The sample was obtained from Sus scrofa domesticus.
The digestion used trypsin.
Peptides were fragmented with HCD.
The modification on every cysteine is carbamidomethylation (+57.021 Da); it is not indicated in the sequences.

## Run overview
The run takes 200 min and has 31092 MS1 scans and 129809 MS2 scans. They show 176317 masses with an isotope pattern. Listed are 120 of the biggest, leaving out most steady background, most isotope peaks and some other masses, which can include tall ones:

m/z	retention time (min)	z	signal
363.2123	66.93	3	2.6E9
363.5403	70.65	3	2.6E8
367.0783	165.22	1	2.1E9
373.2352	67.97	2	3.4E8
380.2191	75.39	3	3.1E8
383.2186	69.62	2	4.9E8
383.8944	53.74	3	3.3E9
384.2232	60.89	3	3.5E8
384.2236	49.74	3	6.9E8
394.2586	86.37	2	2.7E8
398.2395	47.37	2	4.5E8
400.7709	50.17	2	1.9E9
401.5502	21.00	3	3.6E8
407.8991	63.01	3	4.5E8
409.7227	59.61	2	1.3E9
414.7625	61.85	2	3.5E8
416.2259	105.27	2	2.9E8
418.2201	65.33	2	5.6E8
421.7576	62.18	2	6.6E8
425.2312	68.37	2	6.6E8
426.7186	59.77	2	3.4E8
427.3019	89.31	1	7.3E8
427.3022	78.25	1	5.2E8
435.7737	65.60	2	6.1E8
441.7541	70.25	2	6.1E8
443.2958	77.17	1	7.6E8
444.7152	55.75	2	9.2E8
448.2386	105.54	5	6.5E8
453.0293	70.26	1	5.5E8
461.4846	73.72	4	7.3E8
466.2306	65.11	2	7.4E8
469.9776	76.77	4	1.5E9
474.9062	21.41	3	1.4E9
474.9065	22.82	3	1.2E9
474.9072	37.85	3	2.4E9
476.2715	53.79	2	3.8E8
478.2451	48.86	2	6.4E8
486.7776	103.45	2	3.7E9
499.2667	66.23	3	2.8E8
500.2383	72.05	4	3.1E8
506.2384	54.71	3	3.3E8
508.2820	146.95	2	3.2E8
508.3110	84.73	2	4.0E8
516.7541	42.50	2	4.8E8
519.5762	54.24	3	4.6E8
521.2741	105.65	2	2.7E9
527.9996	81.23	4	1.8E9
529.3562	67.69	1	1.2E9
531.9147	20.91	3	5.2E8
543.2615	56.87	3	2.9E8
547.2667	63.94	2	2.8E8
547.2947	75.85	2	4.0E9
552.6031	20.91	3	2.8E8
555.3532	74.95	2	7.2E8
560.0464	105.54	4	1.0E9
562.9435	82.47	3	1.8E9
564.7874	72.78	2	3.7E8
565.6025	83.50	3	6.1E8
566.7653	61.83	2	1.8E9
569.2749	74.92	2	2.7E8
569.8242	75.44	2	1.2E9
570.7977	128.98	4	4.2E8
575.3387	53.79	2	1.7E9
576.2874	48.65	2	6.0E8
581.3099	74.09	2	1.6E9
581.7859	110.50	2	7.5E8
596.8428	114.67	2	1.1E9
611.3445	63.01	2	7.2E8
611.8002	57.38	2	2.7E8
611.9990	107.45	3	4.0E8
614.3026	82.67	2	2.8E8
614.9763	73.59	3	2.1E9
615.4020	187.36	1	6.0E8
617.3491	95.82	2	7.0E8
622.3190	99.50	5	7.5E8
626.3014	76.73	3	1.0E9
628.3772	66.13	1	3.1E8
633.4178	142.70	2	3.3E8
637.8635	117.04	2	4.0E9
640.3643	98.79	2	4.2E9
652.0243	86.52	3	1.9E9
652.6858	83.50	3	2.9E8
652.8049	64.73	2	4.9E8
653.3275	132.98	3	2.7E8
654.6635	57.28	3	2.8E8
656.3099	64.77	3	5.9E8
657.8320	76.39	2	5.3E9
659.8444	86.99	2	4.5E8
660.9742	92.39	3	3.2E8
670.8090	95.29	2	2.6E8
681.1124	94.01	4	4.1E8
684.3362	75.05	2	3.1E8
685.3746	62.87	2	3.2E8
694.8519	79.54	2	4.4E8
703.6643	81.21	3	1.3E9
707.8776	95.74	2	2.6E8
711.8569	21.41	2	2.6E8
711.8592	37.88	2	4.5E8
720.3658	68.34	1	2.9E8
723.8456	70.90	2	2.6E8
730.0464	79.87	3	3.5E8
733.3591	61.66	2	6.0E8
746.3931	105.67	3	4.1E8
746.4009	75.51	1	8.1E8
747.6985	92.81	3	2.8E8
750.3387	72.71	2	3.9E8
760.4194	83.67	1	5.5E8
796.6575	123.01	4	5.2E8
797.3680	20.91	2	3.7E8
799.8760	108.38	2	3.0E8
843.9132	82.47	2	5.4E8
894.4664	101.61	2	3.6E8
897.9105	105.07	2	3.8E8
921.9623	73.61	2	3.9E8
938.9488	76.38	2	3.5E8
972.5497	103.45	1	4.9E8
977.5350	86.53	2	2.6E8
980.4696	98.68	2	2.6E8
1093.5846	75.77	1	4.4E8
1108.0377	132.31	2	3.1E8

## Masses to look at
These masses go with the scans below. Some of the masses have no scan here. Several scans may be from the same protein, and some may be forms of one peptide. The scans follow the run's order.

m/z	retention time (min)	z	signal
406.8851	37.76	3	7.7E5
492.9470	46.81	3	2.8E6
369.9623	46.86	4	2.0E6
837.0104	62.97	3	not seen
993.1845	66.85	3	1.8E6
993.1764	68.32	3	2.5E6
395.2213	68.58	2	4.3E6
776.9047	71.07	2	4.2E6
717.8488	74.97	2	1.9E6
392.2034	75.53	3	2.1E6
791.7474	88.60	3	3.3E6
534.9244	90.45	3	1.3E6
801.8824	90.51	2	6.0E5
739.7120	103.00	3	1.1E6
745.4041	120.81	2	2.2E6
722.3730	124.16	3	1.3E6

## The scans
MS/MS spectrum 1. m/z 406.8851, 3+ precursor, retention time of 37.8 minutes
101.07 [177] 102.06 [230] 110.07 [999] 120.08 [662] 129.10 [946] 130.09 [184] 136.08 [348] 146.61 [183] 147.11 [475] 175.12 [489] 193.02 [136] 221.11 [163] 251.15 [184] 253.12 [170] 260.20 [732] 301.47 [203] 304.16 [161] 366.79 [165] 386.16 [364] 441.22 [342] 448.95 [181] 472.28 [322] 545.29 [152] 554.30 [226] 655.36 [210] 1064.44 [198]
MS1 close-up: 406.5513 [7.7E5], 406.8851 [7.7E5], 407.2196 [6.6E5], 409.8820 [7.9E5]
Proposed sequence: KMKYNIHER
Confidence in the match: probable, 85%
Lower-ranked matches: n/a
Protein: Centrosomal protein 126 (CEP126, A0A8D0MRR6)
Ions assigned:
m/z 102.06: imm. E
m/z 110.07: imm. H
m/z 136.08: imm. Y
m/z 175.12: y1
m/z 221.11: y3^2
m/z 304.16: y2
m/z 441.22: y3
m/z 554.30: y4

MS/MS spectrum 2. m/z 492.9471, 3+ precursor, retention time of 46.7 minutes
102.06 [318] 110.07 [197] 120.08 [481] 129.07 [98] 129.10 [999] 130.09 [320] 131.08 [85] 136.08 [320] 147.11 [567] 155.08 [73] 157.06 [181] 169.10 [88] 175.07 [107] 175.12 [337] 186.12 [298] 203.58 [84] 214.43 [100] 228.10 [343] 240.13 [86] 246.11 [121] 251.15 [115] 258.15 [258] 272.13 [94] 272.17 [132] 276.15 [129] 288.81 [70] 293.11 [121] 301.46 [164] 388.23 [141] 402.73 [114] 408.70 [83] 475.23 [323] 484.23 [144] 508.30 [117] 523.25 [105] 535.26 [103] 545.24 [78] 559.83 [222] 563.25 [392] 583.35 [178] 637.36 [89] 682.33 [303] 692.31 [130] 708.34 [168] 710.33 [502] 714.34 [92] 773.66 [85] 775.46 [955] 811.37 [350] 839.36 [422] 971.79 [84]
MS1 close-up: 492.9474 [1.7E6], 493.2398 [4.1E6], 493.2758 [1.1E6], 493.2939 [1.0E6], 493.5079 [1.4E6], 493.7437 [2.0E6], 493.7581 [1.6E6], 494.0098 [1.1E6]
Proposed sequence: SSALSAGKPAVHVPR
Confidence in the match: confident, 99%
Lower-ranked matches: n/a
Protein: PDZ and LIM domain 5 (PDLIM5, A0A8D0S141)
Ions assigned:
m/z 110.07: imm. H
m/z 157.06: b2-H2O
m/z 175.07: b2
m/z 175.12: y1
m/z 186.12: y3^2
m/z 228.10: b3-H2O
m/z 246.11: b3
m/z 272.17: y2
m/z 388.23: y7^2
m/z 508.30: y4
m/z 559.83: y11^2
m/z 775.46: y7

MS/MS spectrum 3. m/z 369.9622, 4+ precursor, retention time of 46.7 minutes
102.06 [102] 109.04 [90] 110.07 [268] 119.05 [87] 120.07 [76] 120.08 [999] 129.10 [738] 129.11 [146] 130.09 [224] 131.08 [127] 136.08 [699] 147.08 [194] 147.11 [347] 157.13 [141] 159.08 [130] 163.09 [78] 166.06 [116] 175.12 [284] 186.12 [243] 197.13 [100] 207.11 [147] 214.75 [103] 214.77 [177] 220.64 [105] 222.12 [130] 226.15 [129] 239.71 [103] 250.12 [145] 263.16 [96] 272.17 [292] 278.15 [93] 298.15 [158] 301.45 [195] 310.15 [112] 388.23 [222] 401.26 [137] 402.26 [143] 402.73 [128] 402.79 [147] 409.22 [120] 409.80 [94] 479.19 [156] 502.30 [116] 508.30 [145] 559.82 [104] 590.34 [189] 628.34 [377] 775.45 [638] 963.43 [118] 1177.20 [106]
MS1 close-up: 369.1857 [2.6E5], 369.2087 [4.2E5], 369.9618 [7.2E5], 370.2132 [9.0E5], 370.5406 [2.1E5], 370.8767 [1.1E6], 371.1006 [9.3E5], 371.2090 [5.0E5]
Same neutral mass as scan 2, at another charge and at about the same time. Recurring here: that scan's y1, y2, y3^2, y4, y7 and y7^2.
Proposed sequence: SSALSAGKPAVHVPR
Confidence in the match: probable, 90%
Lower-ranked matches: n/a
Protein: PDZ and LIM domain 5 (PDLIM5, A0A8D0S141)
Ions assigned:
m/z 110.07: imm. H
m/z 129.11: imm. R
m/z 147.08: a2
m/z 175.12: y1
m/z 186.12: y3^2
m/z 272.17: y2
m/z 388.23: y7^2
m/z 508.30: y4
m/z 590.34: y5-NH3
m/z 775.45: y7

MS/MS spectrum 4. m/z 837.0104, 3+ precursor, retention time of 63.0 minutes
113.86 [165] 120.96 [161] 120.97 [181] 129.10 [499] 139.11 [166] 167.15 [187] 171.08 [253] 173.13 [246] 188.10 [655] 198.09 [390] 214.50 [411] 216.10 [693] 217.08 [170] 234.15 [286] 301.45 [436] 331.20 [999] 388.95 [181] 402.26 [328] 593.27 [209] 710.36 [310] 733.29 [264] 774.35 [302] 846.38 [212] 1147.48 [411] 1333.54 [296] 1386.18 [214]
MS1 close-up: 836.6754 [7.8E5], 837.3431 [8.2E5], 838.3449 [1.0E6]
Proposed sequence: NTVDEDDEKEWGDEEEEQPSK at M+1
Confidence in the match: probable, 90%
Lower-ranked matches: n/a
Protein: Spliceosome associated factor 3, U4/U6 recycling protein (A0A8D0TTQ9)
Ions assigned:
m/z 129.10: y1-H2O
m/z 188.10: a2
m/z 198.09: b2-H2O
m/z 216.10: b2
m/z 234.15: y2
m/z 331.20: y3
m/z 846.38: y7
m/z 1147.48: y10
m/z 1333.54: y11

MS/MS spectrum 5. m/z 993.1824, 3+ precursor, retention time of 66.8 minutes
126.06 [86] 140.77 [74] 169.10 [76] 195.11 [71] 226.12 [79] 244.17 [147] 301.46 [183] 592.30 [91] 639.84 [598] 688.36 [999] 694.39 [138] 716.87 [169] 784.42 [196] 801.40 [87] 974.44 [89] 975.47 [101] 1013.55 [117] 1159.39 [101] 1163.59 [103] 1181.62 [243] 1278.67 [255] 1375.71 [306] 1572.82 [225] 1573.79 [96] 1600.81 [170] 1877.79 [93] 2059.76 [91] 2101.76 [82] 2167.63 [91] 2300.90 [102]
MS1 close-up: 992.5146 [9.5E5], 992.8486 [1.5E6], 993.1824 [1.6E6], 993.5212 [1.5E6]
Proposed sequence: ALQRPGAPAAQAENGPAPPPAGATPAATEAPK at M+2
Confidence in the match: likely, 75%
Lower-ranked matches: ALQRPGAPAAQAEN(deam)GPAPPPAGATPAATEAPK at M+1 - unlikely, 10%
Either deamidation, or the instrument picked a heavier isotope.
Protein: Spliceosome associated factor 3, U4/U6 recycling protein (A0A8D0TTQ9)
Ions assigned for the first candidate:
m/z 169.10: int AP
m/z 195.11: int PP
m/z 226.12: int PGA
m/z 244.17: y2
m/z 639.84: y14^2
m/z 688.36: b14^2
m/z 694.39: b7
m/z 716.87: b15^2
m/z 784.42: y8
m/z 1163.59: y13-H2O
m/z 1181.62: y13
m/z 1278.67: y14
m/z 1375.71: b14
m/z 1572.82: a17
m/z 1600.81: b17

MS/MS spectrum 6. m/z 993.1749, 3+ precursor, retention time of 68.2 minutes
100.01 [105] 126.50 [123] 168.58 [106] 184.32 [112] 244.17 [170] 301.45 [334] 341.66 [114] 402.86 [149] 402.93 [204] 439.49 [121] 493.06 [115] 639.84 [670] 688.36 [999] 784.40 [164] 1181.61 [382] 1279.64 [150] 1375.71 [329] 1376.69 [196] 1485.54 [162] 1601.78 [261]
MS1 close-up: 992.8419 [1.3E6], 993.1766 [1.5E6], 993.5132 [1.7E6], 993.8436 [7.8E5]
Proposed sequence: ALQRPGAPAAQAEN(deam)GPAPPPAGATPAATEAPK at M+1
Confidence in the match: possible, 55%
Lower-ranked matches: n/a
Protein: Spliceosome associated factor 3, U4/U6 recycling protein (A0A8D0TTQ9), if the peptide is right
Ions assigned:
m/z 244.17: y2
m/z 639.84: y14^2
m/z 688.36: y15^2
m/z 1181.61: y13
m/z 1375.71: y15
m/z 1376.69: b14
m/z 1601.78: b17

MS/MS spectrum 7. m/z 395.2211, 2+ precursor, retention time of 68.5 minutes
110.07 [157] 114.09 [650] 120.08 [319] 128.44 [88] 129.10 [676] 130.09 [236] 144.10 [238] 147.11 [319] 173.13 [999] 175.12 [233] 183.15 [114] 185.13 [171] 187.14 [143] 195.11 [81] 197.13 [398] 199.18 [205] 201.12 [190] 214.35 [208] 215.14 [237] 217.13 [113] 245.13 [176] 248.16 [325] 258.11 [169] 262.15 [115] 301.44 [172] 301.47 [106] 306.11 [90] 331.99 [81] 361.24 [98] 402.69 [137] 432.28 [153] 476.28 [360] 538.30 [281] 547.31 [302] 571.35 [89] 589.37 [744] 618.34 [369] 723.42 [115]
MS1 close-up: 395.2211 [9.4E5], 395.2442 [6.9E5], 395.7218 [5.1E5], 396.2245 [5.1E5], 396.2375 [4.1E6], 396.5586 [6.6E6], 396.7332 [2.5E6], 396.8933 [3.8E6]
Proposed sequence: LEGELTK
Confidence in the match: possible, 60%
Lower-ranked matches: n/a
Protein: Spliceosome associated factor 3, U4/U6 recycling protein (A0A8D0TTQ9), if the peptide is right
Ions assigned:
m/z 129.10: y1-H2O
m/z 130.09: y1-NH3
m/z 147.11: y1
m/z 215.14: a2
m/z 248.16: y2
m/z 361.24: y3
m/z 547.31: y5

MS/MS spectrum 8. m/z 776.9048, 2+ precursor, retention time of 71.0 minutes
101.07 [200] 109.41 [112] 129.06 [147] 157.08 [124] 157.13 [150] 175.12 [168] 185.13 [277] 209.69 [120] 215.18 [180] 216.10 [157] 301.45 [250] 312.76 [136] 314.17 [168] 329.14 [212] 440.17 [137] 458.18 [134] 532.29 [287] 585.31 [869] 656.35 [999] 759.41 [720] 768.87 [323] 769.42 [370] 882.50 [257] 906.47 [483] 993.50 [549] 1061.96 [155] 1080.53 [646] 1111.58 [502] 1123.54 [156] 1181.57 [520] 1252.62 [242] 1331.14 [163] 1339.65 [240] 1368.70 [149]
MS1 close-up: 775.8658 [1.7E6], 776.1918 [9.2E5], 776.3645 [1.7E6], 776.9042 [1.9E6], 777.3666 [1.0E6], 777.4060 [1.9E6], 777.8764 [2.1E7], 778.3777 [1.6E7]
Proposed sequence: LAEQGGDLIAPAGGQR
Confidence in the match: confident, 99%
Lower-ranked matches: n/a
Protein: ADP ribosylation factor interacting protein 1 (ARFIP1, A0A4X1SPT8)
Ions assigned:
m/z 101.07: imm. Q
m/z 157.13: a2
m/z 175.12: y1
m/z 185.13: b2
m/z 314.17: b3
m/z 329.14: int AEQ
m/z 585.31: y6
m/z 656.35: y7
m/z 769.42: y8
m/z 882.50: y9
m/z 1111.58: y12
m/z 1368.70: y14
Likely interfering peptide: QSSATSSFGGLGGGSVR [z=2] - b2 216.10, y9 759.41, y10 906.47, y11 993.50, y12 1080.53, y14 1252.62, y15 1339.65

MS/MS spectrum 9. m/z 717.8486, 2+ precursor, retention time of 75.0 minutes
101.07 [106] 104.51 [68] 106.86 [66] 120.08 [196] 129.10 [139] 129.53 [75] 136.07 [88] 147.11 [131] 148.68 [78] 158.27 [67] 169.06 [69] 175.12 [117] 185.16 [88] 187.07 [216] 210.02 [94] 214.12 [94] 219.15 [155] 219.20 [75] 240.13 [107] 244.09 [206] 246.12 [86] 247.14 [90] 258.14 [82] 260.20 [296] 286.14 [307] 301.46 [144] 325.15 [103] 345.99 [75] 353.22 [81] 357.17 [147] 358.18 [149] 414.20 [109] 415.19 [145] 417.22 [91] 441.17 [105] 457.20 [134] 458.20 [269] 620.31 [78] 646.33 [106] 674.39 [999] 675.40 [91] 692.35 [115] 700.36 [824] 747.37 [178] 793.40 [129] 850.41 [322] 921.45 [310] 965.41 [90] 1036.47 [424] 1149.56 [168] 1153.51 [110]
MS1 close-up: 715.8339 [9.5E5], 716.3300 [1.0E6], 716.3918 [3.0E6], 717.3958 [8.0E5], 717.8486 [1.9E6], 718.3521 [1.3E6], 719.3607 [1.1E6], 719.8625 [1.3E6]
Proposed sequence: EGVIDAGTFQGGQR
Confidence in the match: confident, 99%
Lower-ranked matches: n/a
Protein: a variant or close relative of ADP ribosylation factor interacting protein 1 (ARFIP1, A0A4X1SPT8)
Ions assigned:
m/z 101.07: imm. Q
m/z 120.08: imm. F
m/z 169.06: b2-H2O
m/z 175.12: y1
m/z 187.07: b2
m/z 244.09: int DAG
m/z 258.14: a3
m/z 286.14: b3
m/z 417.22: y4
m/z 692.35: y6
m/z 793.40: y7
m/z 850.41: y8
m/z 921.45: y9
m/z 1036.47: y10
m/z 1149.56: y11

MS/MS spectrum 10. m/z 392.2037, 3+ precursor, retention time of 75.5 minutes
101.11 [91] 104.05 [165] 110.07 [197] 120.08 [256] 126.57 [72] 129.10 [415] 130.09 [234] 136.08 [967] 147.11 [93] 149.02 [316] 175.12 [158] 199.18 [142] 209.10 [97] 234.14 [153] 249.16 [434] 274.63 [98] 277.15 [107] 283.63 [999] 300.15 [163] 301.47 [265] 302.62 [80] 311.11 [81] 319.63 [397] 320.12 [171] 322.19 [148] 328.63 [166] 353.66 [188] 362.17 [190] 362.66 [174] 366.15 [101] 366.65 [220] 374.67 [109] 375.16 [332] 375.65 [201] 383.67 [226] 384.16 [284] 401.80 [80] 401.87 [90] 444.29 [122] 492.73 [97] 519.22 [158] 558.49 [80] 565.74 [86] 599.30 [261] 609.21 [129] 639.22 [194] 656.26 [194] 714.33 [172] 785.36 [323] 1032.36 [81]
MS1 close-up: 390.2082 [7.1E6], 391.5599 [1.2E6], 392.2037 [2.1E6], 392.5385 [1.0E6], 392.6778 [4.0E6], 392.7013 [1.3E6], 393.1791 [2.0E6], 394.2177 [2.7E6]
Proposed sequence: YLIADTHWR
Confidence in the match: confident, 98%
Lower-ranked matches: n/a
Protein: Lysosomal Pro-X carboxypeptidase (PRCP, A0A8D1L2P1)
Ions assigned:
m/z 110.07: imm. H
m/z 136.08: imm. Y
m/z 175.12: y1
m/z 249.16: a2
m/z 277.15: b2
m/z 300.15: y4^2
m/z 599.30: y4
m/z 714.33: y5
m/z 785.36: y6

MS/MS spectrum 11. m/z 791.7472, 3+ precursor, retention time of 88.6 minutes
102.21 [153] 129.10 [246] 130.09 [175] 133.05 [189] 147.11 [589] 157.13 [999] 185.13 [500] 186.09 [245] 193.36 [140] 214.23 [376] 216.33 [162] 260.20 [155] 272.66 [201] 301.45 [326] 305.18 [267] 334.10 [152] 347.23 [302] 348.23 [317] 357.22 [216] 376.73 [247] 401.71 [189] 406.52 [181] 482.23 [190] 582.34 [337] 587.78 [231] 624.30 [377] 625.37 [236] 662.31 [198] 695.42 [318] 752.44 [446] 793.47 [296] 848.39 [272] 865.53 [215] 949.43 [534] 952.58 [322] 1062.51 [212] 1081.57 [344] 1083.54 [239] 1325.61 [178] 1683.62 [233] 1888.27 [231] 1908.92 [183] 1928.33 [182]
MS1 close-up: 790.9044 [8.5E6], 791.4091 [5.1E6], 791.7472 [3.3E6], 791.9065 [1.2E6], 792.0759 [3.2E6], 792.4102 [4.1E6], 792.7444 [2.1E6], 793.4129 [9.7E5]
Proposed sequence: RSLPAGLGLSETQITSHGFDGTK at M+1
Confidence in the match: confident, 99%
Lower-ranked matches: n/a
Protein: ADP ribosylation factor interacting protein 1 (ARFIP1, A0A4X1SPT8)
Ions assigned:
m/z 129.10: y1-H2O
m/z 130.09: y1-NH3
m/z 147.11: y1
m/z 305.18: y3
m/z 357.22: b3
m/z 376.73: b8^2
m/z 582.34: b6
m/z 624.30: y6
m/z 695.42: b7
m/z 752.44: b8
m/z 848.39: y8
m/z 865.53: b9
m/z 949.43: y9
m/z 1062.51: y10

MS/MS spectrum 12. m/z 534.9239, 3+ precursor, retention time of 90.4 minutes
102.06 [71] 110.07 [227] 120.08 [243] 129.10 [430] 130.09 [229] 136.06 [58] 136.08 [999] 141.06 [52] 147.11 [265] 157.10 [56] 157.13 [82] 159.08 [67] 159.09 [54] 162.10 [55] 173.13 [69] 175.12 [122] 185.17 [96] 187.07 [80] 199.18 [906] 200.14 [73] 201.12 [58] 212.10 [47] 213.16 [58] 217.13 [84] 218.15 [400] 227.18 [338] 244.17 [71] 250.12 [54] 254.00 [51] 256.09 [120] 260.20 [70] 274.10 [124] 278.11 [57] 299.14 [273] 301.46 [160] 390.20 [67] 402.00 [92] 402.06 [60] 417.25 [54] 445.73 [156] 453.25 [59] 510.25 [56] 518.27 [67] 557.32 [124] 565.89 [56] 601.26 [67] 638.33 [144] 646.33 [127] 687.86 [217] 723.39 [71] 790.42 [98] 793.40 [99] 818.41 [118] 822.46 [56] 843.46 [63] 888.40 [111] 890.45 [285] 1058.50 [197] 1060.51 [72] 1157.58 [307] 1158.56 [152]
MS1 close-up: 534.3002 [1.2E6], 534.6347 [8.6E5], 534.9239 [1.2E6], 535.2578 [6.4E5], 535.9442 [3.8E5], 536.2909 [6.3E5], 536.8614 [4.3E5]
Proposed sequence: YYGESLPFGAHSFK
Confidence in the match: probable, 90%
Lower-ranked matches: n/a
Protein: Lysosomal Pro-X carboxypeptidase (PRCP, A0A8D1L2P1)
Ions assigned:
m/z 102.06: imm. E
m/z 110.07: imm. H
m/z 120.08: imm. F
m/z 129.10: y1-H2O
m/z 130.09: y1-NH3
m/z 136.08: imm. Y
m/z 147.11: y1
m/z 256.09: int GES-H2O
m/z 274.10: int GES
m/z 299.14: a2
m/z 445.73: y8^2
m/z 518.27: y4
m/z 646.33: y6
m/z 793.40: y7
m/z 890.45: y8

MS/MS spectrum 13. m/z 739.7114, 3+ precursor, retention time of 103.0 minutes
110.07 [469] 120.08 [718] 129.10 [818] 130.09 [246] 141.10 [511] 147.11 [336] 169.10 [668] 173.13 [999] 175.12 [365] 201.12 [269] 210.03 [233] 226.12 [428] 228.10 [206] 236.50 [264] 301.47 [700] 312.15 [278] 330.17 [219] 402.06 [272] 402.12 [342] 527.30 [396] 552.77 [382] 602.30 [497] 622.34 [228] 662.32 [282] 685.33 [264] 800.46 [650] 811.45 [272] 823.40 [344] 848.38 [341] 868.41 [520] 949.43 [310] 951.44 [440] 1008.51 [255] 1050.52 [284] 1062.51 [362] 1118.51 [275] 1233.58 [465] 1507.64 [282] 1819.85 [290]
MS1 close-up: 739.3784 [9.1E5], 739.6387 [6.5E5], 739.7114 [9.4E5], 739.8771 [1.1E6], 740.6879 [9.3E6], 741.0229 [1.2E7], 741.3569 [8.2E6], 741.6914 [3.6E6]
Proposed sequence: SLPAGLGLSETQITSHGFDGTK at M+1
Confidence in the match: possible, 60%
Lower-ranked matches: n/a
Protein: ADP ribosylation factor interacting protein 1 (ARFIP1, A0A4X1SPT8), if the peptide is right
Ions assigned:
m/z 110.07: imm. H
m/z 120.08: imm. F
m/z 129.10: y1-H2O
m/z 130.09: y1-NH3
m/z 147.11: y1
m/z 173.13: a2
m/z 201.12: b2
m/z 226.12: int PAG
m/z 848.38: y8
m/z 949.43: y9
m/z 1008.51: y20^2
m/z 1062.51: y10

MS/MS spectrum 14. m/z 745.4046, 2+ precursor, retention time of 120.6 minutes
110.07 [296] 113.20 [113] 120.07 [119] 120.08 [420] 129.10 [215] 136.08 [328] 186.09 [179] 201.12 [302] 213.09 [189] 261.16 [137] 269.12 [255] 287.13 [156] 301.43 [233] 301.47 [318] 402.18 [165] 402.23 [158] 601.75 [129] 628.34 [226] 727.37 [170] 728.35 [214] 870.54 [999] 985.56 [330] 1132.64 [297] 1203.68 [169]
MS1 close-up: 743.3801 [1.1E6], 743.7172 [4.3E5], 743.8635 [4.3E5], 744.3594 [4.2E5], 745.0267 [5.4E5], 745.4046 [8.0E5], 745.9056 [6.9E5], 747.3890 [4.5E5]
Proposed sequence: ANTAFDPTTVLLAR
Confidence in the match: probable, 90%
Lower-ranked matches: n/a
Protein: Lysosomal Pro-X carboxypeptidase (PRCP, A0A8D1L2P1)
Ions assigned:
m/z 120.08: imm. F
m/z 186.09: b2
m/z 201.12: int TV
m/z 213.09: int DP
m/z 269.12: b3-H2O
m/z 287.13: b3
m/z 870.54: y8
m/z 985.56: y9
m/z 1132.64: y10
m/z 1203.68: y11

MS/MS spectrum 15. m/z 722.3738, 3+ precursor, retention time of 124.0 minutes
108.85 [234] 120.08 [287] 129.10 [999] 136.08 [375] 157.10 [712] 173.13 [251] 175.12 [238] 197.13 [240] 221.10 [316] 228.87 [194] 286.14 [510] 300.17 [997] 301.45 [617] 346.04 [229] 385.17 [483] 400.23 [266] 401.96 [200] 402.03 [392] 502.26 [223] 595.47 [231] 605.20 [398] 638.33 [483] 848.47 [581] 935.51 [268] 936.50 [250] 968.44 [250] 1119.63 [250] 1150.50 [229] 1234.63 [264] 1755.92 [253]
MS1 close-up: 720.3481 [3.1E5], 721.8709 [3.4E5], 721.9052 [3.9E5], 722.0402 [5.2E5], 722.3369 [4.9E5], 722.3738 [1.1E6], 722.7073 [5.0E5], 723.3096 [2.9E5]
Proposed sequence: GVEFPTADLDALSPIHTPQR at M+1
Confidence in the match: probable, 90%
Lower-ranked matches: n/a
Protein: Target of myb1 like 2 membrane trafficking protein (TOM1L2, A0A4X1SV51)
Ions assigned:
m/z 120.08: imm. F
m/z 129.10: a2
m/z 157.10: b2
m/z 175.12: y1
m/z 286.14: b3
m/z 385.17: int PTAD
m/z 400.23: y3
m/z 638.33: y5
m/z 848.47: y7
m/z 935.51: y8
m/z 1119.63: y10
m/z 1234.63: y11

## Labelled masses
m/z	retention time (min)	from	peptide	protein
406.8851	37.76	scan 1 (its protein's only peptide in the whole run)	KMKYNIHER	CEP126 (rests on one peptide)
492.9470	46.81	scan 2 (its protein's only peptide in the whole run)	SSALSAGKPAVHVPR	PDLIM5 (rests on one peptide)
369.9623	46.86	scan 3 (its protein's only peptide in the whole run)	SSALSAGKPAVHVPR	PDLIM5 (rests on one peptide)
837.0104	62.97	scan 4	NTVDEDDEKEWGDEEEEQPSK at M+1	Spliceosome associated factor 3, U4/U6 recycling protein (A0A8D0TTQ9)
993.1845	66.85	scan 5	ALQRPGAPAAQAENGPAPPPAGATPAATEAPK at M+2 (uncertain)	Spliceosome associated factor 3, U4/U6 recycling protein (A0A8D0TTQ9)
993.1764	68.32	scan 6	ALQRPGAPAAQAEN(deam)GPAPPPAGATPAATEAPK at M+1 (uncertain)	Spliceosome associated factor 3, U4/U6 recycling protein (A0A8D0TTQ9), if the peptide is right
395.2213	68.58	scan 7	LEGELTK (uncertain)	Spliceosome associated factor 3, U4/U6 recycling protein (A0A8D0TTQ9), if the peptide is right
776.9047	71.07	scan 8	LAEQGGDLIAPAGGQR	ARFIP1
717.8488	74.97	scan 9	EGVIDAGTFQGGQR	a variant or close relative of ARFIP1
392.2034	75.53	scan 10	YLIADTHWR	PRCP
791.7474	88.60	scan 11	RSLPAGLGLSETQITSHGFDGTK at M+1	ARFIP1
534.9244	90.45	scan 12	YYGESLPFGAHSFK	PRCP
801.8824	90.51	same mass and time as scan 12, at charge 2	YYGESLPFGAHSFK	PRCP
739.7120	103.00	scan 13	SLPAGLGLSETQITSHGFDGTK at M+1 (uncertain)	ARFIP1, if the peptide is right
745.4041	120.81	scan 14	ANTAFDPTTVLLAR	PRCP
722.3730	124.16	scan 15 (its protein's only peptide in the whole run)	GVEFPTADLDALSPIHTPQR at M+1	TOM1L2 (rests on one peptide)

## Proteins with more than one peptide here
- Scans 4 and 5: 2 peptides of Spliceosome associated factor 3, U4/U6 recycling protein (A0A8D0TTQ9). These scans cover residues 642-662 and 933-964 of its 977 residues. Scans 6 and 7 may belong here too.
- Scans 8, 9 and 11: 3 peptides of ADP ribosylation factor interacting protein 1 (ARFIP1, A0A4X1SPT8) or of its close relatives. Scan 13 may belong here too.
- Scans 10, 12 and 14: 3 peptides of Lysosomal Pro-X carboxypeptidase (PRCP, A0A8D1L2P1). These scans cover residues 68-76, 120-133 and 458-471 of its 511 residues.